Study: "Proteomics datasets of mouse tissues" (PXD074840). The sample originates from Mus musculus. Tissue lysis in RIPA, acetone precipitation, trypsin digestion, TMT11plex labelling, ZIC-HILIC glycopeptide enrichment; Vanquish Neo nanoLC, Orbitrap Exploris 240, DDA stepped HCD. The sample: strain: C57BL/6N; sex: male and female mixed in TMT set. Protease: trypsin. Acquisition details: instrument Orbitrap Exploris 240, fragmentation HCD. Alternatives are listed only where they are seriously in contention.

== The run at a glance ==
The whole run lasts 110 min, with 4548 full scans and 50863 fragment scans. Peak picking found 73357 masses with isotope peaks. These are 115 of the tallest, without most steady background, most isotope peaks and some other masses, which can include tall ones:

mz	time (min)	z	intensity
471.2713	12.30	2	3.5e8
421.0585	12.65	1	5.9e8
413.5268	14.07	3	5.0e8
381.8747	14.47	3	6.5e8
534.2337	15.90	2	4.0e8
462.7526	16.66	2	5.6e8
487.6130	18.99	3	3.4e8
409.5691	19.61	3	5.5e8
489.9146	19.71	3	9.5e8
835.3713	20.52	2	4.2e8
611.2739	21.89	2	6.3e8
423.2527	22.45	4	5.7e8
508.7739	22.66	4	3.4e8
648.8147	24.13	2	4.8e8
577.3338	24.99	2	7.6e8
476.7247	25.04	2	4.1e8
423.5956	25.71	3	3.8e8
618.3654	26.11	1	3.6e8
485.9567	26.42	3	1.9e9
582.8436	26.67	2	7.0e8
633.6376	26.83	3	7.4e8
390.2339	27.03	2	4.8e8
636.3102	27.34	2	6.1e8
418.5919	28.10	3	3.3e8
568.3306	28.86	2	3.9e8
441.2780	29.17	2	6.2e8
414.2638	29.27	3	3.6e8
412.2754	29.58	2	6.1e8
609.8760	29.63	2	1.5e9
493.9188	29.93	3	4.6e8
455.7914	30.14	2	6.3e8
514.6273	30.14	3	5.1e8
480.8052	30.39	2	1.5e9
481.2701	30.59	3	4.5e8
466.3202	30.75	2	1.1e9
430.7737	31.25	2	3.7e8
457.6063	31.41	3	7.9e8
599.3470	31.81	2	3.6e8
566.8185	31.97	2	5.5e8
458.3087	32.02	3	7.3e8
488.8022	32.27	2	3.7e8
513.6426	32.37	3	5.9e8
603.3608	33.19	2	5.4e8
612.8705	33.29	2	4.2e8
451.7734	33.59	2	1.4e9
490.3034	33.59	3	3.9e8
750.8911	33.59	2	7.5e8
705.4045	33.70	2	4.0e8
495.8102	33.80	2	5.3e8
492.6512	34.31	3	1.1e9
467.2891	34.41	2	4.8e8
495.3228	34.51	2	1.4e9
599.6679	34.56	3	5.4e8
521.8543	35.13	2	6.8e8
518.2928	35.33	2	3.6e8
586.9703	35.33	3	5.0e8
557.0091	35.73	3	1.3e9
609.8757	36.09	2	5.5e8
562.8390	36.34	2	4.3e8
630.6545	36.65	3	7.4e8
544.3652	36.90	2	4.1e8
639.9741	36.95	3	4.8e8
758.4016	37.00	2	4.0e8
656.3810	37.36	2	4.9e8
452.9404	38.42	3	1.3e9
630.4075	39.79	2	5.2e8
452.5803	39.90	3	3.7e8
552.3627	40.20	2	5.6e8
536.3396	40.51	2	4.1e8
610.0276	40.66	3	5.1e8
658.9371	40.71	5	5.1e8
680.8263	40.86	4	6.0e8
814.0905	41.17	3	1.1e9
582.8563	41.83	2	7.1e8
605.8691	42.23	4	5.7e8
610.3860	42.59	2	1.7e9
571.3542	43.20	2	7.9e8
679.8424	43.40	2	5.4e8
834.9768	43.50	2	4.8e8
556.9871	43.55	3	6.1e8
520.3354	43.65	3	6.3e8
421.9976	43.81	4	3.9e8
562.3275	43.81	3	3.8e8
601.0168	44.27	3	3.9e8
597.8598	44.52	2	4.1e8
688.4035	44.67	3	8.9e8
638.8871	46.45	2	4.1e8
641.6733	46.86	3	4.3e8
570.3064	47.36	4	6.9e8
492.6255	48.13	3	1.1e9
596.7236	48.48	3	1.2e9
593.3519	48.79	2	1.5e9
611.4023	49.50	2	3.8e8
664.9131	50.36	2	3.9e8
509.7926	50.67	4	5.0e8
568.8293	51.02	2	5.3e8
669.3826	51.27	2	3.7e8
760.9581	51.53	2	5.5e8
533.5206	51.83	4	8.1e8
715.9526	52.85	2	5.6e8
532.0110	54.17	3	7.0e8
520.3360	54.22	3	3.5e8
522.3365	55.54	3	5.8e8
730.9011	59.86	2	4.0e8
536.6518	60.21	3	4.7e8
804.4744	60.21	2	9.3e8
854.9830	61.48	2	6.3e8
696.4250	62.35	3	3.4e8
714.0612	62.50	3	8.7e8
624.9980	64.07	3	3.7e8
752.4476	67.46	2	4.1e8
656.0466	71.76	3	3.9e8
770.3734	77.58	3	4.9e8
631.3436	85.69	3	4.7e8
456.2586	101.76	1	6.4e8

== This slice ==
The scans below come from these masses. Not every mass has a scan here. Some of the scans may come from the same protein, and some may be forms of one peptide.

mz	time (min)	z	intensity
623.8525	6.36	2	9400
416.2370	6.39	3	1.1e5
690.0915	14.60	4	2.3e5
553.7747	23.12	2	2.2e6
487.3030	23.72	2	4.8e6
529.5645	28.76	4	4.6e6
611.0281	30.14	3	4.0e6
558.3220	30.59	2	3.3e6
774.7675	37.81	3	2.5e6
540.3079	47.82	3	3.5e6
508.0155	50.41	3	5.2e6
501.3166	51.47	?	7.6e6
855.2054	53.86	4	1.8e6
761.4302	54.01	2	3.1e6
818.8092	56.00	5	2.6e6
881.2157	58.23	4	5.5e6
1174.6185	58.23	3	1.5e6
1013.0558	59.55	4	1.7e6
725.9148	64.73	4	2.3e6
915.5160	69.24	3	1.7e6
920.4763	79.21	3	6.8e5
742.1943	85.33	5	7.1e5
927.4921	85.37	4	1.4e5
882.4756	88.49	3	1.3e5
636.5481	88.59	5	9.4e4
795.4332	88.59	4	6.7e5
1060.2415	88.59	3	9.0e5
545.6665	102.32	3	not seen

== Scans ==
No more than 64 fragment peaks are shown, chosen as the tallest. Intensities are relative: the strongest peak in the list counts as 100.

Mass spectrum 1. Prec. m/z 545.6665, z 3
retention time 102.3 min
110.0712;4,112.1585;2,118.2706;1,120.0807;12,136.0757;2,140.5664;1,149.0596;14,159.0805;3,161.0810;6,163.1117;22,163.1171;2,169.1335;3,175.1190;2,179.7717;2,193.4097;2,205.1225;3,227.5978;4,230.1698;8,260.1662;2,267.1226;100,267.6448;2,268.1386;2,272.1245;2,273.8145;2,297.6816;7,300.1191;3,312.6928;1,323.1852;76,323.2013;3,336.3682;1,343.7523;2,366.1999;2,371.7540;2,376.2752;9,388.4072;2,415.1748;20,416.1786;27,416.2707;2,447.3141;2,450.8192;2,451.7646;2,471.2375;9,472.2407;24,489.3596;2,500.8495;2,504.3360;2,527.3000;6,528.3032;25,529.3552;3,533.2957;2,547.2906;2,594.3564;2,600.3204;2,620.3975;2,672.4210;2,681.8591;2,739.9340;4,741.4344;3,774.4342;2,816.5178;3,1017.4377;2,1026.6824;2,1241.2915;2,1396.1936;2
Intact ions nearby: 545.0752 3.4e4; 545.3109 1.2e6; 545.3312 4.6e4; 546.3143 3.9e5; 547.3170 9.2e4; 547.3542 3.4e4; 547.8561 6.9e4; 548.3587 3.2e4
Labelled peaks: nothing assigned
Proposed sequence: no peptide assigned

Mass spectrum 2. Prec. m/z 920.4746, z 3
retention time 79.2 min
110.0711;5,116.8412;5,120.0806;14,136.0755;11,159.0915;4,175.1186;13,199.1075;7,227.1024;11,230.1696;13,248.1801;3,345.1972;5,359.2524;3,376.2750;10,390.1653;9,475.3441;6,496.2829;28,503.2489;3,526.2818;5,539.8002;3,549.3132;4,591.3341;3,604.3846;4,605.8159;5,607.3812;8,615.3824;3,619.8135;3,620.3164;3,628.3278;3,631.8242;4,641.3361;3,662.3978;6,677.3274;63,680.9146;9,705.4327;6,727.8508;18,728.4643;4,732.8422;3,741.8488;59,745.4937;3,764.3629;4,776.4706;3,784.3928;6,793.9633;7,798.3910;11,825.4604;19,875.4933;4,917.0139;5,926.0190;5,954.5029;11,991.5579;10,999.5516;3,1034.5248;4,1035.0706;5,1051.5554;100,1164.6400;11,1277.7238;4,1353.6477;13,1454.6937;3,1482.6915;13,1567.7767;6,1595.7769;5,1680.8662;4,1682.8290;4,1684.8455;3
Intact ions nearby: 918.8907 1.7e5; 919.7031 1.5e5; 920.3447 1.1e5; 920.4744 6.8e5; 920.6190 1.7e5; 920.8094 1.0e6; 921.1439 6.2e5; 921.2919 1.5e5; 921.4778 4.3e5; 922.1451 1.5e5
Labelled peaks:
ion	m/z
y(1)	175.1186
y(4)	549.3132
y(5)	662.3978
y(6)	825.4604
y(7)	954.5029
y(8)	1051.5554
y(8)^2+	526.2818
y(9)	1164.6400
y(10)	1277.7238
b(4)	745.4937
b(6)	991.5579
b(6)^2+	496.2829
b(7)^2+	539.8002
b(8)^2+	619.8135
b(9)	1353.6477
b(9)^2+	677.3274
b(10)	1482.6915
b(10)^2+	741.8488
b(11)	1595.7769
b(11)^2+	798.3910
y(8)-NH3	1034.5248
b(3)-NH3	615.3824
b(4)-NH3	728.4643
b(10)-H2O^2+	732.8422
a(10)	1454.6937
a(11)	1567.7767
internal PE-CO	199.1075
internal PE	227.1024
internal PEY	390.1653
internal IPEY	503.2489
internal PEYLNF	764.3629
imm F	120.0806
imm Y	136.0755
whole tag	230.1696
b(8)^2+ iso1	620.3164
Proposed sequence: [+229.1629]-RVFIMDSC[+57.0215]DELIPEYLNFIR
Posterior probability: 99%
Protein: Heat shock protein HSP 90-beta (Hsp90ab1, P11499)

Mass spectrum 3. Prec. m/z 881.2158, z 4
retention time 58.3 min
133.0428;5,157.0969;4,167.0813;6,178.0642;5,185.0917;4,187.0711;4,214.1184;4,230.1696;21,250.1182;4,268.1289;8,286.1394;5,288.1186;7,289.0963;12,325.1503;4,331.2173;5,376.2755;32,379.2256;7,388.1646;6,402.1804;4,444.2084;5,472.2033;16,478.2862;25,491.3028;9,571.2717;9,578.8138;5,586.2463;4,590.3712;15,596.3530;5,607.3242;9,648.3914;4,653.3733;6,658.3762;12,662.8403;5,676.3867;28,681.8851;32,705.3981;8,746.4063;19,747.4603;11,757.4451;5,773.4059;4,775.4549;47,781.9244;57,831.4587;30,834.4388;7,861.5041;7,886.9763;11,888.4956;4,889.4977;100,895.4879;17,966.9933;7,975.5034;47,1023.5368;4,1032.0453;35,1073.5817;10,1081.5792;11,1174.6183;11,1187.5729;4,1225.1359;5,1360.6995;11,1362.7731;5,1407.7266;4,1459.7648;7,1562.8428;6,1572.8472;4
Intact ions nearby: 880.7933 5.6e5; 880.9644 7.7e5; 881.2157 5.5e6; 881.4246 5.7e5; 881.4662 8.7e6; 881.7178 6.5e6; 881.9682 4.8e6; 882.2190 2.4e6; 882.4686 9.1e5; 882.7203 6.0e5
Labelled peaks:
ion	m/z
y(1)	376.2755
y(2)	491.3028
y(3)	590.3712
y(4)	705.3981
y(5)	834.4388
y(6)^2+	596.3530
y(7)^2+	653.3733
y(8)	1362.7731
y(8)^2+	681.8851
y(9)^2+	746.4063
y(10)	1562.8428
y(10)^2+	781.9244
y(11)^2+	831.4587
y(12)^2+	895.4879
y(13)^2+	975.5034
y(14)^2+	1032.0453
y(15)^2+	1081.5792
y(18)^2+	1225.1359
b(1)	331.2173
b(2)	478.2862
b(4)	676.3867
b(5)	775.4549
b(6)	889.4977
b(8)	1073.5817
b(11)	1360.6995
b(12)	1459.7648
b(13)	1572.8472
y(10)-NH3^2+	773.4059
y(12)-NH3^2+	886.9763
y(13)-NH3^2+	966.9933
y(14)-NH3^2+	1023.5368
b(4)-H2O	658.3762
b(5)-H2O	757.4451
a(4)	648.3914
a(5)	747.4603
a(6)	861.5041
prec^3+	1174.6183
internal PS-CO	157.0969
internal PS-H2O	167.0813
internal PS	185.0917
internal GE	187.0711
internal VN	214.1184
internal PST-H2O	268.1289
internal PST	286.1394
internal TGE	288.1186
internal C[+57.0215]Q	289.0963
internal C[+57.0215]QV	388.1646
internal IC[+57.0215]Q	402.1804
internal PSTGE	472.2033
internal PSTGEV	571.2717
imm C(cam)	133.0428
whole tag	230.1696
Proposed sequence: [+229.1629]-TFPTVNPSTGEVIC[+57.0215]QVAEGNK[+229.1629]EDVDK[+229.1629]
Posterior probability: 99%
Protein: Aldehyde dehydrogenase, mitochondrial (Aldh2, P47738)

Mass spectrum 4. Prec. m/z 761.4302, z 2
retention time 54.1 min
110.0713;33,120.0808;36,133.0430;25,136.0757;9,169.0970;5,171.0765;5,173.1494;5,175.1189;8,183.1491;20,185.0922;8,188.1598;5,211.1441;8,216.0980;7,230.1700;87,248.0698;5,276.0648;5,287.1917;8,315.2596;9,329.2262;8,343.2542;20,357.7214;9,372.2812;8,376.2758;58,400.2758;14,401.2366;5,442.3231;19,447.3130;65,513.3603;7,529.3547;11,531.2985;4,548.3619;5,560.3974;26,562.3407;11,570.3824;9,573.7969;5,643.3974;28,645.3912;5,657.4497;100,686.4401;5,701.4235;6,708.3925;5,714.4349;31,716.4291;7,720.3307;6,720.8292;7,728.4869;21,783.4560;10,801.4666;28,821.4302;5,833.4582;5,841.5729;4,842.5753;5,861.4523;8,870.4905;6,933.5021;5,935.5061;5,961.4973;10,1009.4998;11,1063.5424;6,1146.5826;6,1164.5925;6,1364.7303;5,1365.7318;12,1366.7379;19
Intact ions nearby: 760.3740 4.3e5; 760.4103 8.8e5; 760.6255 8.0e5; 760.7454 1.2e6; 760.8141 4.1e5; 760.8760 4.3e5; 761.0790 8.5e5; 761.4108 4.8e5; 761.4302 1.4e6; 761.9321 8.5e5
Labelled peaks:
ion	m/z
y(1)	376.2758
y(3)	562.3407
y(7)	1009.4998
b(1)	287.1917
b(2)	400.2758
b(3)	513.3603
b(4)	570.3824
b(5)	701.4235
b(6)	861.4523
b(9)	1146.5826
y(4)-H2O	643.3974
a(2)	372.2812
a(6)	833.4582
imm C(cam)	133.0430
whole tag	230.1700
Proposed sequence: [+229.1629]-GLLGMC[+57.0215]VGEK[+229.1629]
Posterior probability: 99%
Protein: Peptidyl-prolyl cis-trans isomerase FKBP9 (Fkbp9, Q9Z247)

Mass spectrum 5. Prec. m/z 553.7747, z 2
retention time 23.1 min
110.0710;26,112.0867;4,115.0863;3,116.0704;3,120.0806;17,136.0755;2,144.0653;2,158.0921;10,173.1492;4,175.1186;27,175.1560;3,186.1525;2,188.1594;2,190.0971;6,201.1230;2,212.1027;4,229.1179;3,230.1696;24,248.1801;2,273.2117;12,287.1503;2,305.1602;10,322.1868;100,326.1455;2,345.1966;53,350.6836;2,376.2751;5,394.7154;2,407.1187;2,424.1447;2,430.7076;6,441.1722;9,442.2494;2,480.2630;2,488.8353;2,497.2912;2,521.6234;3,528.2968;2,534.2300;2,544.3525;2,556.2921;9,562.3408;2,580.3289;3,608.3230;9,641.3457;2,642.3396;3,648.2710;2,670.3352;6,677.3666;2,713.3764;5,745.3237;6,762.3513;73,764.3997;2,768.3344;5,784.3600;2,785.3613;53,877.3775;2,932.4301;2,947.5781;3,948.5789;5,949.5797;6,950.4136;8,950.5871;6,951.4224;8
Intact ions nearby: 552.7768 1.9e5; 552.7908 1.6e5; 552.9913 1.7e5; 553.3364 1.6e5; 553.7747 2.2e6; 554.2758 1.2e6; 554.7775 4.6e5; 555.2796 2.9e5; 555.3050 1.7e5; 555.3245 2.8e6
Labelled peaks:
ion	m/z
y(1)	175.1186
y(2)	322.1868
y(6)	762.3513
b(1)	345.1966
b(2)	442.2494
b(3)	556.2921
b(4)	670.3352
b(5)	785.3613
b(6)	932.4301
y(1)-NH3	158.0921
y(2)-NH3	305.1602
y(4)-NH3	534.2300
y(5)-NH3	648.2710
y(6)-NH3	745.3237
b(5)-NH3	768.3344
a(3)	528.2968
a(4)	642.3396
internal PN	212.1027
internal PNN	326.1455
internal PNND	441.1722
imm R-NH3	112.0867
imm F	120.0806
whole tag	230.1696
Proposed sequence: [+229.1629]-DPNNDFR
Posterior probability: 99%
Protein: Thioredoxin domain-containing protein 17 (Txndc17, Q9CQM5)

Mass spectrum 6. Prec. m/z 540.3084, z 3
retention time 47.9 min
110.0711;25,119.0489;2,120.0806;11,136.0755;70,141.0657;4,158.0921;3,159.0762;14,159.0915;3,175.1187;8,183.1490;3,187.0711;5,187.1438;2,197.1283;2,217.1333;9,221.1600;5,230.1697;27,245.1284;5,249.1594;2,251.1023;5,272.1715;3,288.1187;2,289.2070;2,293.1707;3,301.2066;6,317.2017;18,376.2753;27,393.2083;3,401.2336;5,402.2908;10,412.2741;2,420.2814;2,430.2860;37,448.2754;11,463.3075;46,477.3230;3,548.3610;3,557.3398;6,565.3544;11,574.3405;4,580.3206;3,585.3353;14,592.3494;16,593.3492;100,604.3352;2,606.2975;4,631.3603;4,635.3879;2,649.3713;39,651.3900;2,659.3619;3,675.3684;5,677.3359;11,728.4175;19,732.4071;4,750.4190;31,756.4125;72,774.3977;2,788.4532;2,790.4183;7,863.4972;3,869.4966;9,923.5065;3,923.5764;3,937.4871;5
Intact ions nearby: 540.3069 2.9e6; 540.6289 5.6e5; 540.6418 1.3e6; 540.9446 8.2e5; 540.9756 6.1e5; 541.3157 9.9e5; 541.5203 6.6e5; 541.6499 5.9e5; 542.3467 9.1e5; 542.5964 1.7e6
Labelled peaks:
ion	m/z
y(1)	376.2753
y(2)	463.3075
y(3)	592.3494
y(4)	649.3713
y(5)	750.4190
y(6)	863.4972
b(1)	317.2017
b(2)	430.2860
b(3)	593.3492
b(4)	756.4125
b(5)	869.4966
y(3)-H2O	574.3405
y(4)-H2O	631.3603
y(5)-H2O	732.4071
b(2)-H2O	412.2741
a(1)	289.2070
a(2)	402.2908
a(3)	565.3544
a(4)	728.4175
internal TG-H2O	141.0657
internal TG	159.0762
internal GE	187.0711
internal TGE	288.1187
imm Y	136.0755
whole tag	230.1697
Proposed sequence: [+229.1629]-SIYYITGESK[+229.1629]
Posterior probability: 99%
Protein: Heat shock protein HSP 90-beta (Hsp90ab1, P11499)

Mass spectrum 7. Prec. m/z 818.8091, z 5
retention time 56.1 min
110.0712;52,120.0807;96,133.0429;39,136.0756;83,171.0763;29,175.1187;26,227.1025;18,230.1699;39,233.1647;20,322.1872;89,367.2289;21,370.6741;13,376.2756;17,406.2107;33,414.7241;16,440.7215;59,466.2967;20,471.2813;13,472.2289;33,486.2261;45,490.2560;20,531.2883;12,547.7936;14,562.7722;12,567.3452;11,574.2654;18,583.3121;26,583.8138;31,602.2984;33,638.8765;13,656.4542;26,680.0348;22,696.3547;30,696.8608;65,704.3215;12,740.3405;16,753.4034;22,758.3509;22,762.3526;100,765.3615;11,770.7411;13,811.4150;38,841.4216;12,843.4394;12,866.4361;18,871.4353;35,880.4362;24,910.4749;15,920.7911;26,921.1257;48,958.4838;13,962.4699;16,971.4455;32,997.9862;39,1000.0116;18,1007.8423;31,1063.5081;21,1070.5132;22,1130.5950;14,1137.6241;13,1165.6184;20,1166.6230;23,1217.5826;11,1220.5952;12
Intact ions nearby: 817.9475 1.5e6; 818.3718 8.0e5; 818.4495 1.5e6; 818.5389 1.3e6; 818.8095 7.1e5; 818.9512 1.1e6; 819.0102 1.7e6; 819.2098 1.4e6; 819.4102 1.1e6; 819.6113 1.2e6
Compared with scan 5, this peptide measures about 2983.47 Da heavier. Recurring here: that scan's y(1), y(2) and y(6).
Labelled peaks:
ion	m/z
y(1)	175.1187
y(2)	322.1872
y(6)	762.3526
y(12)^3+	680.0348
y(17)^3+	866.4361
y(18)^3+	920.7911
y(19)^3+	958.4838
b(1)	367.2289
b(2)	466.2967
b(3)	567.3452
b(5)	811.4150
b(5)^2+	406.2107
b(6)	971.4455
b(6)^2+	486.2261
b(7)	1070.5132
b(8)	1217.5826
imm H	110.0712
imm F	120.0807
imm C(cam)	133.0429
imm Y	136.0756
whole tag	230.1699
y(18)^3+ iso1	921.1257
Proposed sequence: [+229.1629]-HVTEDC[+57.0215]VFIYC[+57.0215]QVGDK[+229.1629]PYWK[+229.1629]DPNNDFR
Posterior probability: 99%
Protein: Thioredoxin domain-containing protein 17 (Txndc17, Q9CQM5)

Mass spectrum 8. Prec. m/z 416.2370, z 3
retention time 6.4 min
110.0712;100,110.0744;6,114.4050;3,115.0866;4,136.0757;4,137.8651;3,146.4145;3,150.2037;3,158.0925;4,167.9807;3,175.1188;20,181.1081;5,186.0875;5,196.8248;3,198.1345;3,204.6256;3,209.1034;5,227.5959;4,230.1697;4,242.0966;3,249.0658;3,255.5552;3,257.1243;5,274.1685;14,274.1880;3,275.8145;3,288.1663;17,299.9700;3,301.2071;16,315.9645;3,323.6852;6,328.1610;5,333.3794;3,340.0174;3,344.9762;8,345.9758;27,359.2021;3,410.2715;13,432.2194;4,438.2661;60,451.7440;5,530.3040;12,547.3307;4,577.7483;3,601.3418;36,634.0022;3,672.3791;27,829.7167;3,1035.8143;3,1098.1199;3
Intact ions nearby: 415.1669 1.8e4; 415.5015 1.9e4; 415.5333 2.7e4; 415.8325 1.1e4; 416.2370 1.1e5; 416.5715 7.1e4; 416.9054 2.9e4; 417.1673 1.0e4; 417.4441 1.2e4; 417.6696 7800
Labelled peaks:
ion	m/z
y(1)	175.1188
y(2)	274.1880
y(5)	530.3040
y(6)	601.3418
y(7)	672.3791
b(1)	301.2071
b(2)	438.2661
b(3)^2+	288.1663
b(4)^2+	323.6852
b(5)^2+	359.2021
b(7)^2+	451.7440
y(1)-NH3	158.0925
a(2)	410.2715
a(3)	547.3307
internal HA-CO	181.1081
internal GQ	186.0875
internal HA	209.1034
internal AGQ	257.1243
internal AAGQ	328.1610
imm H	110.0712
whole tag	230.1697
Proposed sequence: [+229.1629]-AHHAAGQAVR
Posterior probability: 99%
Protein: CLIP-associating protein 2 (Clasp2, Q8BRT1)

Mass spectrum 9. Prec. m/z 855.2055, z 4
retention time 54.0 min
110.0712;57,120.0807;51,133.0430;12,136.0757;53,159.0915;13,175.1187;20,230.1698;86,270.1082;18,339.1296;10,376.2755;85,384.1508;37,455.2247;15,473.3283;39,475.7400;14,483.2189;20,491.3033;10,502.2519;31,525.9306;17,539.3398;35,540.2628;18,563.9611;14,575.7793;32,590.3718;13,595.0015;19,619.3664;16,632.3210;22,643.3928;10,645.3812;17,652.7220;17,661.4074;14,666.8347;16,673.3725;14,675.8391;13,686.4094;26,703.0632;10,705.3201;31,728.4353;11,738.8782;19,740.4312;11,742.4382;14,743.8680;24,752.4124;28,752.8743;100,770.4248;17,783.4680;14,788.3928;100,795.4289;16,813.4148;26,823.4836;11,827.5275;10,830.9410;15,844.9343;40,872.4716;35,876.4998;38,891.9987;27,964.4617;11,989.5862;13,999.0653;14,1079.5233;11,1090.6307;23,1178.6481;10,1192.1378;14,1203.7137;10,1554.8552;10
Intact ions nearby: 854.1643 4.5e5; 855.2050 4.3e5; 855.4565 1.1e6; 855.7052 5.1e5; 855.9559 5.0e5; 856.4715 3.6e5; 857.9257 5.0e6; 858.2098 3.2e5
Labelled peaks:
ion	m/z
y(1)	376.2755
y(2)	539.3398
y(3)	686.4094
y(5)	872.4716
b(11)^2+	891.9987
b(11)^3+	595.0015
b(13)^2+	999.0653
b(16)^2+	1192.1378
imm F	120.0807
imm Y	136.0757
imm W	159.0915
whole tag	230.1698
Proposed sequence: [+229.1629]-TK[+229.1629]PIWTRNPDDITQEEYGEFYK[+229.1629]
Posterior probability: 90%
Protein: Heat shock protein HSP 90-beta (Hsp90ab1, P11499)

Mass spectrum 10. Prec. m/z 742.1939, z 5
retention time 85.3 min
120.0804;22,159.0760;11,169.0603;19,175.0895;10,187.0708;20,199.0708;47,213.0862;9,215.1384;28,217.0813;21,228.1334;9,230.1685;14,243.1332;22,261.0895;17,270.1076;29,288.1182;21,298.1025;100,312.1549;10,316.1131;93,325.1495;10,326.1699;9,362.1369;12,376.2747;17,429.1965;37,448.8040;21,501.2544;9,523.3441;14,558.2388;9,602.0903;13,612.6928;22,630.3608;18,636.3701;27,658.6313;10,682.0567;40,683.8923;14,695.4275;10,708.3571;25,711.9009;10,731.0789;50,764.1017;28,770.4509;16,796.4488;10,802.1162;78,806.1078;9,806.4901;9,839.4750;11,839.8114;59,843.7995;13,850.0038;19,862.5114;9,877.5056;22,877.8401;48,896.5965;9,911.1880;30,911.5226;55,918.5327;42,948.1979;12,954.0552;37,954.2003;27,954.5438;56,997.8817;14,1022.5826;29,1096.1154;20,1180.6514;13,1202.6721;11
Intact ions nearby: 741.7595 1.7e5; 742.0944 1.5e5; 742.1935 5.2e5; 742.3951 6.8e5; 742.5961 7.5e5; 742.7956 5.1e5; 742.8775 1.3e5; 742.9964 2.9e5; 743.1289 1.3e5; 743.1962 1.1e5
Labelled peaks:
ion	m/z
y(1)	376.2747
y(3)	896.5965
y(3)^2+	448.8040
y(8)^2+	806.4901
y(9)^2+	850.0038
y(10)^2+	918.5327
y(10)^3+	612.6928
y(11)^2+	954.0552
y(11)^3+	636.3701
y(12)^2+	1022.5826
y(12)^3+	682.0567
y(13)^2+	1096.1154
y(13)^3+	731.0789
y(14)^3+	764.1017
y(15)^2+	1202.6721
y(15)^3+	802.1162
y(16)^3+	839.8114
y(17)^3+	877.5056
y(18)^3+	911.1880
y(19)^3+	954.2003
y(20)^3+	997.8817
b(2)	187.0708
b(3)	316.1131
b(4)	429.1965
b(5)	558.2388
y(6)-NH3	1180.6514
b(2)-H2O	169.0603
b(3)-H2O	298.1025
a(2)	159.0760
a(3)	288.1182
internal SE-H2O	199.0708
internal TL	215.1384
internal SE	217.0813
internal IN	228.1334
internal EL	243.1332
internal ME	261.0895
internal MET	362.1369
imm F	120.0804
whole tag	230.1685
y(17)^3+ iso1	877.8401
y(18)^3+ iso1	911.5226
Proposed sequence: [+42.0106]-GSELESAMETLINVFHAHSGK[+229.1629]EGDK[+229.1629]YK[+229.1629]
Posterior probability: 99%
Protein: Protein S100 (S100a1, Q91V77)

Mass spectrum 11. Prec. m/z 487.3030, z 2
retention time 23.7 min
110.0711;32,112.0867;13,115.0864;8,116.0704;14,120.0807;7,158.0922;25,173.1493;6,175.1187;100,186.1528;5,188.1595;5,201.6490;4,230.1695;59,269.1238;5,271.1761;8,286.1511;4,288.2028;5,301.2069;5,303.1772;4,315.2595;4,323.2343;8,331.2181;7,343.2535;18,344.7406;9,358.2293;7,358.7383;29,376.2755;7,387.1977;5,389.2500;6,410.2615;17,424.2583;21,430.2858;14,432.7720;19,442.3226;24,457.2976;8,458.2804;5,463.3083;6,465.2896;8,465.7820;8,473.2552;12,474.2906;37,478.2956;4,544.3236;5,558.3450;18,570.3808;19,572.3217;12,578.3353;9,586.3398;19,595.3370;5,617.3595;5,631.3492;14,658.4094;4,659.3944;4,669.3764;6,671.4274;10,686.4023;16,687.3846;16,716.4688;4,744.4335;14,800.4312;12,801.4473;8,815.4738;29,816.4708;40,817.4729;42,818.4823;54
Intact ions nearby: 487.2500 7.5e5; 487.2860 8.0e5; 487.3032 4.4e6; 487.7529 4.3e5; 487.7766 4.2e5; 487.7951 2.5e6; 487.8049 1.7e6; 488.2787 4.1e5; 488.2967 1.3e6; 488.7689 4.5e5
Labelled peaks:
ion	m/z
y(1)	175.1187
y(2)	303.1772
y(6)	631.3492
b(1)	343.2535
b(4)	558.3450
b(5)	671.4274
y(1)-NH3	158.0922
y(2)-NH3	286.1511
a(1)	315.2595
prec-H2O^2+	478.2956
imm R-NH3	112.0867
whole tag	230.1695
Proposed sequence: [+229.1629]-IGSAIQR
Posterior probability: 30%

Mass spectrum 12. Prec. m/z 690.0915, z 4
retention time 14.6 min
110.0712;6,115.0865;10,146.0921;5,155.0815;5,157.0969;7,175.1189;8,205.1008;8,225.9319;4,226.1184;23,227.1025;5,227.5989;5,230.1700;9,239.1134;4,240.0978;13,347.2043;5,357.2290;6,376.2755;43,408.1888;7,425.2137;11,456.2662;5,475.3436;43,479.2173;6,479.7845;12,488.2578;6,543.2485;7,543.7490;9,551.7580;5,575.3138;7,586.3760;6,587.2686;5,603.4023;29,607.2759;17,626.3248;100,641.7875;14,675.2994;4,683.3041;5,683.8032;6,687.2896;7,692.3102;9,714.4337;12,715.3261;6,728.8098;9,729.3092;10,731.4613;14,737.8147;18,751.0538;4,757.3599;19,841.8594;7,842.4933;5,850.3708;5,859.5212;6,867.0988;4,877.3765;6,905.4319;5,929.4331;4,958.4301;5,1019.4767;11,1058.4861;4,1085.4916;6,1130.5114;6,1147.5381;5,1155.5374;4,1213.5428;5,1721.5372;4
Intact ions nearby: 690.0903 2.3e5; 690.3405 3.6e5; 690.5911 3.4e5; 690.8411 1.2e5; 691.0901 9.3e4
Labelled peaks:
ion	m/z
y(1)	376.2755
y(2)	475.3436
y(3)	603.4023
y(4)	731.4613
y(5)	859.5212
b(5)	587.2686
b(6)	715.3261
b(6)^3+	239.1134
b(8)^2+	479.2173
b(9)	1085.4916
b(9)^2+	543.2485
b(10)	1213.5428
b(10)^2+	607.2759
b(11)^2+	687.2896
b(12)^2+	737.8147
b(14)^2+	850.3708
y(3)-NH3	586.3760
y(4)-NH3	714.4337
y(5)-NH3	842.4933
b(12)-H2O^2+	728.8098
b(14)-NH3^2+	841.8594
b(15)-NH3^2+	877.3765
a(2)	157.0969
internal PQ	226.1184
internal PQAQ	425.2137
imm H	110.0712
whole tag	230.1700
b(9)^2+ iso1	543.7490
b(12)-H2O^2+ iso1	729.3092
Proposed sequence: PSHQHQNQQQC[+57.0215]TPQAQQQQVK[+229.1629]
Posterior probability: 99%
Protein: Small proline-rich protein 4 (Sprr4, Q8CGN8)

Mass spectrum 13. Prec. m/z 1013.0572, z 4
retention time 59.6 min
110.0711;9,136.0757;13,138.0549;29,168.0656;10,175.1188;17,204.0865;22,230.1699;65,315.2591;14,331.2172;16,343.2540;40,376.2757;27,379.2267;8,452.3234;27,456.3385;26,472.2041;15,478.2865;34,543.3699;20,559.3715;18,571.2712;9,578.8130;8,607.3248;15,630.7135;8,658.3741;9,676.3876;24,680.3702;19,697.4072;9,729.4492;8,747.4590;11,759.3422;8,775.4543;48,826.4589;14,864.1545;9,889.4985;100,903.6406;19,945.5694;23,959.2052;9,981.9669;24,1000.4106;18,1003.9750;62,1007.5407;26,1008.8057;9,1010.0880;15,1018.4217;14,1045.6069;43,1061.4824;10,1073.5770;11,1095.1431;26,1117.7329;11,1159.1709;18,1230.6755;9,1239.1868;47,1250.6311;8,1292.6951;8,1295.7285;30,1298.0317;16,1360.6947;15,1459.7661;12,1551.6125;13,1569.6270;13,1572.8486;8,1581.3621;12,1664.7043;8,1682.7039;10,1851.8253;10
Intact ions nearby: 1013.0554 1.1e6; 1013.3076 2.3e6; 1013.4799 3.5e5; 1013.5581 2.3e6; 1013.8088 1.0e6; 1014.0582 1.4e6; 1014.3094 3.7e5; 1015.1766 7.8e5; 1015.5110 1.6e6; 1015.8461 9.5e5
Compared with scan 3, the neutral mass is about 527.37 Da heavier. Recurring here: scan 3's b(4), b(5), b(6), b(8), b(11), b(12), b(13) and y(1). Shifted by that mass, divided by the ion's charge: that scan's y(3) to 1117.7329 (y(6) here), y(8)^2+ to 945.5694 (y(11)^2+ here), y(9)^2+ to 1010.0880 (y(12)^2+ here), y(10)^2+ to 1045.6069 (y(13)^2+ here), y(11)^2+ to 1095.1431 (y(14)^2+ here).
Labelled peaks:
ion	m/z
y(1)	376.2757
y(4)	903.6406
y(4)^2+	452.3234
y(6)	1117.7329
y(6)^2+	559.3715
y(11)^2+	945.5694
y(11)^3+	630.7135
y(12)^2+	1010.0880
y(13)^2+	1045.6069
y(13)^3+	697.4072
y(14)^2+	1095.1431
y(15)^2+	1159.1709
y(16)^2+	1239.1868
y(16)^3+	826.4589
y(17)^2+	1295.7285
y(17)^3+	864.1545
y(20)^3+	959.2052
b(1)	331.2172
b(2)	478.2865
b(4)	676.3876
b(5)	775.4543
b(6)	889.4985
b(8)	1073.5770
b(11)	1360.6947
b(12)	1459.7661
b(13)	1572.8486
y(16)-NH3^2+	1230.6755
b(4)-H2O	658.3741
a(5)	747.4590
prec-NH3^4+	1008.8057
internal PSTGE	472.2041
internal PSTGEV	571.2712
whole tag	230.1699
Proposed sequence: [+229.1629]-TFPTVNPSTGEVIC[+57.0215]QVAEGNK[+229.1629]EDVDK[+229.1629]AVK[+229.1629]
Posterior probability: 99%
Protein: Aldehyde dehydrogenase, mitochondrial (Aldh2, P47738)

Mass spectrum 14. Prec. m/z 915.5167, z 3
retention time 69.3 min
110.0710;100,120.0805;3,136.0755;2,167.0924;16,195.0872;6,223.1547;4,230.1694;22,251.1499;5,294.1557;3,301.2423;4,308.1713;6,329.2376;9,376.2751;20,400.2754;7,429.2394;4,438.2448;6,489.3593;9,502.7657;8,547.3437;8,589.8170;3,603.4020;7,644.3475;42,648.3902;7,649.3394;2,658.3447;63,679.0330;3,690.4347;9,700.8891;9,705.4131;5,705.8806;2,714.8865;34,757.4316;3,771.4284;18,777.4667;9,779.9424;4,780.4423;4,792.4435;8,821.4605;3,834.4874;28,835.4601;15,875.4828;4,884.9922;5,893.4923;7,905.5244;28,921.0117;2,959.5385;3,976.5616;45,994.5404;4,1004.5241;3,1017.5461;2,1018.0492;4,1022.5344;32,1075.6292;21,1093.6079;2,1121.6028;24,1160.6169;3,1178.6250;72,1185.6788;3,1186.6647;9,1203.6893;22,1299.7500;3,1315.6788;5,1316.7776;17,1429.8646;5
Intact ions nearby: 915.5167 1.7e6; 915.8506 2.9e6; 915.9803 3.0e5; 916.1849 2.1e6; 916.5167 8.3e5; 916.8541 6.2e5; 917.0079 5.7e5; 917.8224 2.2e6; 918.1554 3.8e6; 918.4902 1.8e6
Labelled peaks:
ion	m/z
y(1)	376.2751
y(2)	489.3593
y(3)	603.4020
y(4)	690.4347
y(5)	777.4667
y(6)	834.4874
y(7)	905.5244
y(8)	976.5616
y(9)	1075.6292
y(10)	1203.6893
y(11)	1316.7776
y(12)	1429.8646
b(1)	329.2376
b(2)	400.2754
b(3)	547.3437
b(4)	648.3902
b(5)	705.4131
b(6)	792.4435
b(7)	893.4923
b(8)	1022.5344
b(9)	1121.6028
b(10)	1178.6250
b(11)	1315.6788
b(11)^2+	658.3447
b(12)^2+	714.8865
b(13)^2+	771.4284
b(14)^2+	835.4601
b(15)^2+	884.9922
y(8)-NH3	959.5385
y(10)-H2O	1185.6788
y(10)-NH3	1186.6647
y(11)-NH3	1299.7500
b(7)-H2O	875.4828
b(8)-H2O	1004.5241
b(10)-H2O	1160.6169
b(11)-H2O^2+	649.3394
b(12)-H2O^2+	705.8806
a(1)	301.2423
a(8)	994.5404
a(9)	1093.6079
internal GH-CO	167.0924
internal GH	195.0872
internal HL-CO	223.1547
internal HL	251.1499
internal VGH	294.1557
internal GHL	308.1713
imm H	110.0710
imm F	120.0805
whole tag	230.1694
Proposed sequence: [+229.1629]-VAFTGSTEVGHLIQVAAGSSNLK[+229.1629]
Posterior probability: 99%
Protein: Aldehyde dehydrogenase, mitochondrial (Aldh2, P47738)

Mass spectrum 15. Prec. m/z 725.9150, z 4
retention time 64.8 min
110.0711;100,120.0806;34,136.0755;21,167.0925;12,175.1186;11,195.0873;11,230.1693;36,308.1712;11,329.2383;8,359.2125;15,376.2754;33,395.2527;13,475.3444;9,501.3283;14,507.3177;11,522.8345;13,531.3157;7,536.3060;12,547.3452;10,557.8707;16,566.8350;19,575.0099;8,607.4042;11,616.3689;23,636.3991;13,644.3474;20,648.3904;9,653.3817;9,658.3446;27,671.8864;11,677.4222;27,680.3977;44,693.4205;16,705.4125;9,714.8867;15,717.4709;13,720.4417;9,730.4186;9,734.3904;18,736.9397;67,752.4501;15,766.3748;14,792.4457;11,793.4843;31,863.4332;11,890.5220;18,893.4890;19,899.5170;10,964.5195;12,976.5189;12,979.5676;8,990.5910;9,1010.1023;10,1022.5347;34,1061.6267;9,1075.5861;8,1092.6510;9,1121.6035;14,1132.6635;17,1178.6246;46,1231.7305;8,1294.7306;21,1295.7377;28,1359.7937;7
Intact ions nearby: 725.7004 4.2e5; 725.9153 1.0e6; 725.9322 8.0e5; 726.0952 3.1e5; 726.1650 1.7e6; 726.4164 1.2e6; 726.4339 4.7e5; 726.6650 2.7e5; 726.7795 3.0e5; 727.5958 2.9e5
Compared with scan 14, the neutral mass is about 156.10 Da heavier. The peaks in common include that scan's b(5), b(6), b(7), b(8), b(9), b(10), b(11)^2+ and b(12)^2+. Moved by the same mass: that scan's y(6) to 990.5910 (y(7) here), y(7) to 1061.6267 (y(8) here), y(8) to 1132.6635 (y(9) here), y(9) to 1231.7305 (y(10) here), y(10) to 1359.7937 (y(11) here).
Labelled peaks:
ion	m/z
y(1)	175.1186
y(7)	990.5910
y(8)	1061.6267
y(8)^2+	531.3157
y(9)	1132.6635
y(9)^2+	566.8350
y(10)	1231.7305
y(10)^2+	616.3689
y(11)	1359.7937
y(11)^2+	680.3977
y(12)^2+	736.9397
y(13)^2+	793.4843
y(14)^3+	575.0099
y(15)^2+	890.5220
b(1)	329.2383
b(3)	547.3452
b(4)	648.3904
b(5)	705.4125
b(6)	792.4457
b(7)	893.4890
b(8)	1022.5347
b(9)	1121.6035
b(10)	1178.6246
b(11)^2+	658.3446
b(12)^2+	714.8867
y(11)-NH3^2+	671.8864
a(5)	677.4222
internal GH-CO	167.0925
internal GH	195.0873
internal GHL	308.1712
imm H	110.0711
imm F	120.0806
whole tag	230.1693
Proposed sequence: [+229.1629]-VAFTGSTEVGHLIQVAAGSSNLK[+229.1629]R
Posterior probability: 99%
Protein: Aldehyde dehydrogenase, mitochondrial (Aldh2, P47738)
Probably co-isolated: [+229.1629]-ELFDELVK[+229.1629], charge 2, m/z 725.93; its peaks: y(1) 376.2754, y(2) 475.3444, y(4) 717.4709, b(4) 734.3904, b(5) 863.4332, b(6) 976.5189, y(6) 979.5676, b(7) 1075.5861, y(7) 1092.6510

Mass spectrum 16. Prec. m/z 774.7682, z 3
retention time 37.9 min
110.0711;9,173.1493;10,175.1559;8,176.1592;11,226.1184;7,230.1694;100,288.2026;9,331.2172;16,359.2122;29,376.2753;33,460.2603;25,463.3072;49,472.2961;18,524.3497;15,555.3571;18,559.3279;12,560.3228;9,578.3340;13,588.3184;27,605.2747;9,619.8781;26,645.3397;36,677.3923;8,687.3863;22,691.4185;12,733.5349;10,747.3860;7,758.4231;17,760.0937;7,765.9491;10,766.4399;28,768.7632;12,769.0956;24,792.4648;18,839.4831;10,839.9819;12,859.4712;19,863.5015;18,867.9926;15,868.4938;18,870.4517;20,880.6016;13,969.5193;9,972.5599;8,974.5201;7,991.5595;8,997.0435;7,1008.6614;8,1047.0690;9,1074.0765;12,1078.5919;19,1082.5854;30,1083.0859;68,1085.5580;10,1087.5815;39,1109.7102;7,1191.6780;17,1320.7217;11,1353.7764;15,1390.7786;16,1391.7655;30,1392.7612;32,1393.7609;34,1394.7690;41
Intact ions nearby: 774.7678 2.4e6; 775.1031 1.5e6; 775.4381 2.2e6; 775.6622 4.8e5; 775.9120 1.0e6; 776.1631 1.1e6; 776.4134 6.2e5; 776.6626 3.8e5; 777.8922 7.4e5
Labelled peaks:
ion	m/z
y(1)	376.2753
y(2)	733.5349
y(3)	880.6016
y(4)	1008.6614
y(5)	1109.7102
y(5)^2+	555.3571
y(6)^2+	619.8781
y(7)	1353.7764
y(7)^2+	677.3923
y(10)^2+	839.4831
y(11)^2+	867.9926
b(1)	331.2172
b(2)	460.2603
b(3)	588.3184
b(4)	645.3397
b(6)	870.4517
b(7)	969.5193
y(11)-NH3^2+	859.4712
a(3)	560.3228
prec-H2O^3+	768.7632
prec-NH3^3+	769.0956
whole tag	230.1694
y(10)^2+ iso1	839.9819
y(11)^2+ iso1	868.4938
Proposed sequence: [+229.1629]-TEQGPQVDETQFK[+229.1629]K[+229.1629]
Posterior probability: 99%
Protein: Aldehyde dehydrogenase, mitochondrial (Aldh2, P47738)

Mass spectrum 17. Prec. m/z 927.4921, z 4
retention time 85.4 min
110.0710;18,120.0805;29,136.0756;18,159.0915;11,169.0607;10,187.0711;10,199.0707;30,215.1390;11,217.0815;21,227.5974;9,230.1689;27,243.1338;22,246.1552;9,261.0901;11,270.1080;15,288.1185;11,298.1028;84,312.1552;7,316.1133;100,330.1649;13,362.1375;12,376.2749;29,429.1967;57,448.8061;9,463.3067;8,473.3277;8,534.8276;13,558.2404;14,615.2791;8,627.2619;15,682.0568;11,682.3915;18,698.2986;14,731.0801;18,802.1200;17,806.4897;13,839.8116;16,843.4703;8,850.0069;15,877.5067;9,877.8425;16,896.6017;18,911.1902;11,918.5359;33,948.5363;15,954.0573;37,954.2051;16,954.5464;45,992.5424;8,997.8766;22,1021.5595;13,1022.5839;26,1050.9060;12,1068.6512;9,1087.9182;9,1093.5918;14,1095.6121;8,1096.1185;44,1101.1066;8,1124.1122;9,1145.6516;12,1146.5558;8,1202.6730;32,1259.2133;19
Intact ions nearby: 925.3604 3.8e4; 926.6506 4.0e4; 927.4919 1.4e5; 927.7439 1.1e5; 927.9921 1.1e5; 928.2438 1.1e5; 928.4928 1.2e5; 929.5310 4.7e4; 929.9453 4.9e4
Same neutral mass as scan 10, in a different charge state and at about the same time. Shared peaks include scan 10's y(13)^3+, y(15)^2+, y(15)^3+, y(16)^3+, y(17)^3+, y(18)^3+, y(19)^3+ and y(20)^3+.
Labelled peaks:
ion	m/z
y(1)	376.2749
y(3)	896.6017
y(3)^2+	448.8061
y(5)	1068.6512
y(5)^2+	534.8276
y(8)^2+	806.4897
y(9)^2+	850.0069
y(10)^2+	918.5359
y(11)^2+	954.0573
y(12)^2+	1022.5839
y(12)^3+	682.0568
y(13)^2+	1096.1185
y(13)^3+	731.0801
y(14)^2+	1145.6516
y(15)^2+	1202.6730
y(15)^3+	802.1200
y(16)^2+	1259.2133
y(16)^3+	839.8116
y(17)^3+	877.5067
y(18)^3+	911.1902
y(19)^3+	954.2051
y(20)^3+	997.8766
y(21)^3+	1021.5595
y(23)^3+	1093.5918
b(2)	187.0711
b(3)	316.1133
b(4)	429.1967
b(5)	558.2404
b(2)-H2O	169.0607
b(3)-H2O	298.1028
b(6)-H2O	627.2619
b(7)-H2O	698.2986
a(3)	288.1185
internal SE-H2O	199.0707
internal TL	215.1390
internal SE	217.0815
internal EL	243.1338
internal ME	261.0901
internal SEL-H2O	312.1552
internal SEL	330.1649
internal MET	362.1375
imm H	110.0710
imm F	120.0805
imm Y	136.0756
whole tag	230.1689
y(12)^3+ iso1	682.3915
y(17)^3+ iso1	877.8425
y(19)^3+ iso1	954.5464
Proposed sequence: [+42.0106]-GSELESAMETLINVFHAHSGK[+229.1629]EGDK[+229.1629]YK[+229.1629]
Posterior probability: 99%
Protein: Protein S100 (S100a1, Q91V77)

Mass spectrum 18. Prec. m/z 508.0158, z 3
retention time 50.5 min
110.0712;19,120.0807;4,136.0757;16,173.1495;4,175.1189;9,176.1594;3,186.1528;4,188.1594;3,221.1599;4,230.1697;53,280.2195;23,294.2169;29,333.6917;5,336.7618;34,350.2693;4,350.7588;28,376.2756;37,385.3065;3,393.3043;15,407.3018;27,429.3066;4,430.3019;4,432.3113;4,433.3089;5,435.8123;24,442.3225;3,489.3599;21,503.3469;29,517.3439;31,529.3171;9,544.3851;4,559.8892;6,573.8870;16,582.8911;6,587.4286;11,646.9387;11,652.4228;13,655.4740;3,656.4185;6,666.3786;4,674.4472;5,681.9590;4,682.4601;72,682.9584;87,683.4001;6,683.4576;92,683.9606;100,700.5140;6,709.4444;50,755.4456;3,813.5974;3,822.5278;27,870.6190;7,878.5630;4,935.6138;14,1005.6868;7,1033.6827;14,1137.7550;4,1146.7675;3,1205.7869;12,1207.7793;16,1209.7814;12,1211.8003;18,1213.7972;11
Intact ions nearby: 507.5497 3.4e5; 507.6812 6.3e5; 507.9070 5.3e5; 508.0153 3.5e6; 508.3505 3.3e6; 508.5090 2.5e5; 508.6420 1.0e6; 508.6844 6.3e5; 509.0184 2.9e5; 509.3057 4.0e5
Labelled peaks:
ion	m/z
y(1)	376.2756
y(2)	489.3599
y(3)	652.4228
y(4)	709.4444
y(5)	822.5278
y(6)	935.6138
b(1)	587.4286
b(1)^2+	294.2169
b(2)	700.5140
b(2)^2+	350.7588
b(3)	813.5974
b(3)^2+	407.3018
b(4)	870.6190
b(4)^2+	435.8123
b(5)	1033.6827
b(5)^2+	517.3439
b(6)	1146.7675
b(6)^2+	573.8870
a(5)	1005.6868
imm Y	136.0757
whole tag	230.1697
Proposed sequence: [+229.1629]-K[+229.1629]ILGYIK[+229.1629]
Posterior probability: 50%
Next best: [+229.1629]-K[+229.1629]LLGYLK[+229.1629], probability 50%
Protein: Aldehyde dehydrogenase, mitochondrial (Aldh2, P47738) (or a close relative)

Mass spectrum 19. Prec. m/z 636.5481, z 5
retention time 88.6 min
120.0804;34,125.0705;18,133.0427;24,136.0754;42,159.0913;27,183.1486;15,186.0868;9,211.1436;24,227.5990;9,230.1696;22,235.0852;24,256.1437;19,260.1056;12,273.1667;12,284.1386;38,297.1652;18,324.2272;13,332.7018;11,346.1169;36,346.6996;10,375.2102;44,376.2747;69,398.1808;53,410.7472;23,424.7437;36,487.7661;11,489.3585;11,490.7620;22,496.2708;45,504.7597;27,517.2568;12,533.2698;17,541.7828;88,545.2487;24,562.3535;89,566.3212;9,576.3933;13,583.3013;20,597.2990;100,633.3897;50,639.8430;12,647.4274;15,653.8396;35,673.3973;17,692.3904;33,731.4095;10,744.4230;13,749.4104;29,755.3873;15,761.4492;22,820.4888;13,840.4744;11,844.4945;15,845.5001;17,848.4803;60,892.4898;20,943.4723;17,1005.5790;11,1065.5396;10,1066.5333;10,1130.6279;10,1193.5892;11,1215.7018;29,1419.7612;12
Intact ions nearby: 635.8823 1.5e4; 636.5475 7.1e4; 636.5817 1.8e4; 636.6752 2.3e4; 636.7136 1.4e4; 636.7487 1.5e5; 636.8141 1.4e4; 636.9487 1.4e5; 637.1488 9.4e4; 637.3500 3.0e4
Labelled peaks:
ion	m/z
y(1)	376.2747
y(2)	562.3535
y(3)	633.3897
y(4)	761.4492
y(5)	892.4898
y(6)	1005.5790
y(8)	1215.7018
b(2)	496.2708
b(3)^2+	297.1652
b(4)	692.3904
b(4)^2+	346.6996
b(5)	749.4104
b(5)^2+	375.2102
b(6)	848.4803
b(6)^2+	424.7437
b(7)^2+	504.7597
b(8)	1065.5396
b(8)^2+	533.2698
b(9)	1193.5892
b(9)^2+	597.2990
b(10)^2+	653.8396
b(11)	1419.7612
y(2)-NH3^2+	273.1667
y(4)-NH3	744.4230
a(6)	820.4888
internal IP-CO	183.1486
internal GQ	186.0868
internal IP	211.1436
internal PW-CO	256.1437
internal VC[+57.0215]	260.1056
internal PW	284.1386
internal IIP	324.2272
internal C[+57.0215]GQ	346.1169
internal PWN	398.1808
internal PWNF	545.2487
internal PWNFPL	755.3873
imm F	120.0804
imm C(cam)	133.0427
imm W	159.0913
whole tag	230.1696
Proposed sequence: [+229.1629]-HEPVGVC[+57.0215]GQIIPWNFPLLMQAWK[+229.1629]
Posterior probability: 99%
Protein: Aldehyde dehydrogenase, mitochondrial (Aldh2, P47738)

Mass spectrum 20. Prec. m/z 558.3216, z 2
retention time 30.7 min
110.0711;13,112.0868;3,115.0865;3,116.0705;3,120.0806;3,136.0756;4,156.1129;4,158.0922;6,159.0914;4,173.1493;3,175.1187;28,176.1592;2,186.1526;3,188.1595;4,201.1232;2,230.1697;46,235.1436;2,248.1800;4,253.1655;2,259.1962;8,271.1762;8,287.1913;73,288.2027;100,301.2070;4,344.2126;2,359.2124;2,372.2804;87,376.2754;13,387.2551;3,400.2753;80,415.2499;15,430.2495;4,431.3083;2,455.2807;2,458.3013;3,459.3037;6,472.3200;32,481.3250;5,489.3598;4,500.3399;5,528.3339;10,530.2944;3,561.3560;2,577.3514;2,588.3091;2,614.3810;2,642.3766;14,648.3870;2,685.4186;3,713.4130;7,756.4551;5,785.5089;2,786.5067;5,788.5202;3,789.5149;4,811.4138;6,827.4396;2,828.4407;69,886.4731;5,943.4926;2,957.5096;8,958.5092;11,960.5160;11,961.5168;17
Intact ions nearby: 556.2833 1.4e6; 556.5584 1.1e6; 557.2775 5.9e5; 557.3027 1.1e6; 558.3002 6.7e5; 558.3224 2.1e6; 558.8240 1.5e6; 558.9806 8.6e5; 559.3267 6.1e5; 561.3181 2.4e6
Labelled peaks:
ion	m/z
y(1)	175.1187
y(2)	288.2027
b(1)	301.2070
b(2)	400.2753
b(5)	642.3766
b(6)	713.4130
b(7)	828.4407
y(1)-NH3	158.0922
y(2)-NH3	271.1762
b(7)-NH3	811.4138
a(2)	372.2804
a(5)	614.3810
a(6)	685.4186
imm R-NH3	112.0868
whole tag	230.1697
Proposed sequence: [+229.1629]-AVGNAADIR
Posterior probability: 90%
Next best: [+229.1629]-AVGANADIR, probability 10%
Protein: Metalloproteinase inhibitor 1 (Timp1, P12032)

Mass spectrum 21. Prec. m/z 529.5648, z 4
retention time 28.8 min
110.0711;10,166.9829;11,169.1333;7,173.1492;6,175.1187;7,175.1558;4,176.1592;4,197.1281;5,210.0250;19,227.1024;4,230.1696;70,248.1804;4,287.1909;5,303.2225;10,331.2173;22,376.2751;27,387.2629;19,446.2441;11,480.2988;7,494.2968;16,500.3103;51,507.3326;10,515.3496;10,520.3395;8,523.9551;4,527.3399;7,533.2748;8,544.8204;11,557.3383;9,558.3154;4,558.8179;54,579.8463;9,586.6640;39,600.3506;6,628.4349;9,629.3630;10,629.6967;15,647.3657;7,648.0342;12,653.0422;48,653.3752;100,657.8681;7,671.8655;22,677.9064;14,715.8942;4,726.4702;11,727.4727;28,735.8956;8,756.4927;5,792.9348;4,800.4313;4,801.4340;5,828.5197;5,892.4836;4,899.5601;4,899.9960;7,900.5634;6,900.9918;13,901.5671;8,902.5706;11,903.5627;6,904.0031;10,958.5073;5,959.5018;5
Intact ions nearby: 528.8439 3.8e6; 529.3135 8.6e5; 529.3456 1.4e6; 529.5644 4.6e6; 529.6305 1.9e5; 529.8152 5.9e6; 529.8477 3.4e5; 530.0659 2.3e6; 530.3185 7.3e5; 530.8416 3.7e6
Labelled peaks:
ion	m/z
y(1)	376.2751
y(4)^2+	387.2629
y(6)^2+	500.3103
y(10)^3+	557.3383
y(11)^3+	600.3506
b(2)	446.2441
b(3)	533.2748
b(5)^2+	494.2968
b(6)^2+	558.8179
b(8)^2+	671.8655
b(9)^2+	735.8956
y(2)-NH3	515.3496
y(3)-NH3	628.4349
y(4)-NH3	756.4927
whole tag	230.1696
Proposed sequence: [+229.1629]-SESPK[+229.1629]EPEQLRK[+229.1629]
Posterior probability: 99%
Protein: Heterogeneous nuclear ribonucleoprotein A1 (Hnrnpa1, P49312)

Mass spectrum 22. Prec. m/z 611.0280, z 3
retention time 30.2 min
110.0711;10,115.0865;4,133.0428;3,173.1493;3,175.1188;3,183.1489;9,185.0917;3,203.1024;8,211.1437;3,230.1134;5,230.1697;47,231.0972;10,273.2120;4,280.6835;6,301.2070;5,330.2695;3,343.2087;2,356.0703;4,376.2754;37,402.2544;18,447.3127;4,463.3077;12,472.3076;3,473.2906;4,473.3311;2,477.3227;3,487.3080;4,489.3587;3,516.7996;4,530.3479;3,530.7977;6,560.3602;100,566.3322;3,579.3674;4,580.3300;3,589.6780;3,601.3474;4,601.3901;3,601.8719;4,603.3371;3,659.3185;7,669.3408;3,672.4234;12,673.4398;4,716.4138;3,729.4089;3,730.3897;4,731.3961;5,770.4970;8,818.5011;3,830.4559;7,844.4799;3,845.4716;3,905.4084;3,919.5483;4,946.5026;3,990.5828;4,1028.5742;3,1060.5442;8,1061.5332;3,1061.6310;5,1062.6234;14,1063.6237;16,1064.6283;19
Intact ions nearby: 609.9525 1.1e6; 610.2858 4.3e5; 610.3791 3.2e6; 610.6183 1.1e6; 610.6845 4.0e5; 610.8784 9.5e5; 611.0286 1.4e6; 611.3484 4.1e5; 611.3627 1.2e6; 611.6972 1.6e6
Labelled peaks:
ion	m/z
y(1)	376.2754
y(2)	447.3127
y(4)	672.4234
y(7)	1028.5742
b(3)^2+	402.2544
b(5)^2+	530.7977
b(6)^2+	580.3300
imm C(cam)	133.0428
whole tag	230.1697
Proposed sequence: [+229.1629]-TK[+229.1629]DPC[+57.0215]VPQAK[+229.1629]
Posterior probability: 95%
Protein: Small proline-rich protein 4 (Sprr4, Q8CGN8)

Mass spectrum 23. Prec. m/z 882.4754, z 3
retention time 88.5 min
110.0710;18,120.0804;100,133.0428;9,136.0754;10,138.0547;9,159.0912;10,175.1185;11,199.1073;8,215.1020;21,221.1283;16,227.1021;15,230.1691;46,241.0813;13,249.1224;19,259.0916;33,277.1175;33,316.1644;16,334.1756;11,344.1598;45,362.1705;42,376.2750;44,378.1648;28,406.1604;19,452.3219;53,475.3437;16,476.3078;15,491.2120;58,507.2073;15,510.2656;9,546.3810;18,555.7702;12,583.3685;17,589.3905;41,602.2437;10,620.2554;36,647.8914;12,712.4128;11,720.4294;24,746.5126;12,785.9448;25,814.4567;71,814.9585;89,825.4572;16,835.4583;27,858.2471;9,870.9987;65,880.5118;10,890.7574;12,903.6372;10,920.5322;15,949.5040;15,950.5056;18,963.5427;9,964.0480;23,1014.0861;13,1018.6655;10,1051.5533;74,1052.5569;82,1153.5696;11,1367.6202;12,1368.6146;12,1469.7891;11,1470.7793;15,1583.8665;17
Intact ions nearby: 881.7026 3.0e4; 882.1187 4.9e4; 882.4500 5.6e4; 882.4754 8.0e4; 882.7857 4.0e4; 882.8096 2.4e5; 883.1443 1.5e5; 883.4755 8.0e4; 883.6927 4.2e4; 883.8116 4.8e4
Labelled peaks:
ion	m/z
y(1)	376.2750
y(2)	475.3437
y(3)	546.3810
y(4)	903.6372
y(4)^2+	452.3219
y(5)	1018.6655
y(6)^2+	583.3685
y(7)^2+	647.8914
y(8)^2+	712.4128
y(9)^2+	785.9448
y(10)^2+	814.4567
y(11)^2+	870.9987
y(12)^2+	920.5322
y(13)^2+	964.0480
b(2)	215.1020
b(3)	362.1705
b(4)	491.2120
b(5)	620.2554
b(3)-H2O	344.1598
b(5)-H2O	602.2437
a(3)	334.1756
internal TF-CO	221.1283
internal EE-H2O	241.0813
internal TF	249.1224
internal EE	259.0916
internal FE	277.1175
internal TFE	378.1648
internal FEE	406.1604
internal TFEE	507.2073
imm F	120.0804
whole tag	230.1691
y(10)^2+ iso1	814.9585
Proposed sequence: [+42.0106]-ATFEEVSVLGFEEFDK[+229.1629]AVK[+229.1629]
Posterior probability: 99%
Protein: Thioredoxin domain-containing protein 17 (Txndc17, Q9CQM5)
Probably co-isolated: [+229.1629]-VFIMDNC[+57.0215]EELIPEYLNFIR, charge 3, m/z 882.12; its peaks: y(1) 175.1185, b(2) 476.3078, b(3) 589.3905, b(4) 720.4294, y(6) 825.4572, b(5) 835.4583, b(6) 949.5040, y(8) 1051.5533, b(9) 1367.6202

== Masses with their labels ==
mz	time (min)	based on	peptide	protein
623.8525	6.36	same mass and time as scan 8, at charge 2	[+229.1629]-AHHAAGQAVR	Clasp2
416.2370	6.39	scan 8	[+229.1629]-AHHAAGQAVR	Clasp2
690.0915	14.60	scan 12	PSHQHQNQQQC[+57.0215]TPQAQQQQVK[+229.1629]	Sprr4
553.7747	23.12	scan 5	[+229.1629]-DPNNDFR	Txndc17
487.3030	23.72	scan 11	[+229.1629]-IGSAIQR (only a guess)	-
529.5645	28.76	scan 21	[+229.1629]-SESPK[+229.1629]EPEQLRK[+229.1629]	Hnrnpa1
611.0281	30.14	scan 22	[+229.1629]-TK[+229.1629]DPC[+57.0215]VPQAK[+229.1629]	Sprr4
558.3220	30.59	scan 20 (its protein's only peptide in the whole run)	[+229.1629]-AVGNAADIR	Timp1 (rests on one peptide)
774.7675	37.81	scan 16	[+229.1629]-TEQGPQVDETQFK[+229.1629]K[+229.1629]	Aldh2
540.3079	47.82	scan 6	[+229.1629]-SIYYITGESK[+229.1629]	Hsp90ab1
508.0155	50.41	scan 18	[+229.1629]-K[+229.1629]ILGYIK[+229.1629] (I or L uncertain)	Aldh2 (or a close relative)
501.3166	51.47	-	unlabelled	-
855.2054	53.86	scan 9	[+229.1629]-TK[+229.1629]PIWTRNPDDITQEEYGEFYK[+229.1629]	Hsp90ab1
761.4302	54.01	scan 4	[+229.1629]-GLLGMC[+57.0215]VGEK[+229.1629]	Fkbp9
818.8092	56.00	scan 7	[+229.1629]-HVTEDC[+57.0215]VFIYC[+57.0215]QVGDK[+229.1629]PYWK[+229.1629]DPNNDFR	Txndc17
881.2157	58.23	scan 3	[+229.1629]-TFPTVNPSTGEVIC[+57.0215]QVAEGNK[+229.1629]EDVDK[+229.1629]	Aldh2
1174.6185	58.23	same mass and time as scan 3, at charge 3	[+229.1629]-TFPTVNPSTGEVIC[+57.0215]QVAEGNK[+229.1629]EDVDK[+229.1629]	Aldh2
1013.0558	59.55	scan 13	[+229.1629]-TFPTVNPSTGEVIC[+57.0215]QVAEGNK[+229.1629]EDVDK[+229.1629]AVK[+229.1629]	Aldh2
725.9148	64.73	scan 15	[+229.1629]-VAFTGSTEVGHLIQVAAGSSNLK[+229.1629]R	Aldh2
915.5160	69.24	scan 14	[+229.1629]-VAFTGSTEVGHLIQVAAGSSNLK[+229.1629]	Aldh2
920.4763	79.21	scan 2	[+229.1629]-RVFIMDSC[+57.0215]DELIPEYLNFIR	Hsp90ab1
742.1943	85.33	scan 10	[+42.0106]-GSELESAMETLINVFHAHSGK[+229.1629]EGDK[+229.1629]YK[+229.1629]	S100a1
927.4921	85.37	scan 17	[+42.0106]-GSELESAMETLINVFHAHSGK[+229.1629]EGDK[+229.1629]YK[+229.1629]	S100a1
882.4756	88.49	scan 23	[+42.0106]-ATFEEVSVLGFEEFDK[+229.1629]AVK[+229.1629]	Txndc17
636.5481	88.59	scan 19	[+229.1629]-HEPVGVC[+57.0215]GQIIPWNFPLLMQAWK[+229.1629]	Aldh2
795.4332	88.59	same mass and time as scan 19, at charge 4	[+229.1629]-HEPVGVC[+57.0215]GQIIPWNFPLLMQAWK[+229.1629]	Aldh2
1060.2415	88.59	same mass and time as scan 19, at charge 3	[+229.1629]-HEPVGVC[+57.0215]GQIIPWNFPLLMQAWK[+229.1629]	Aldh2
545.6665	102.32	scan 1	unlabelled	-

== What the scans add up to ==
- Scans 2, 6 and 9: 3 peptides of Heat shock protein HSP 90-beta (Hsp90ab1, P11499). These scans cover residues 285-306, 359-378 and 482-491 of its 724 residues.
- Scans 3, 13, 14, 15, 16, 18 and 19: 7 peptides of Aldehyde dehydrogenase, mitochondrial (Aldh2, P47738). These scans cover residues 55-83, 175-197, 260-283 and 358-377 of its 519 residues. 1 of the peptides could also come from a close relative.
- Scans 5, 7 and 23: 3 peptides of Thioredoxin domain-containing protein 17 (Txndc17, Q9CQM5). These scans cover residues 2-20 and 59-85 of its 123 residues.
- Scans 12 and 22: 2 peptides of Small proline-rich protein 4 (Sprr4, Q8CGN8). These scans cover residues 2-22 and 40-49 of its 76 residues.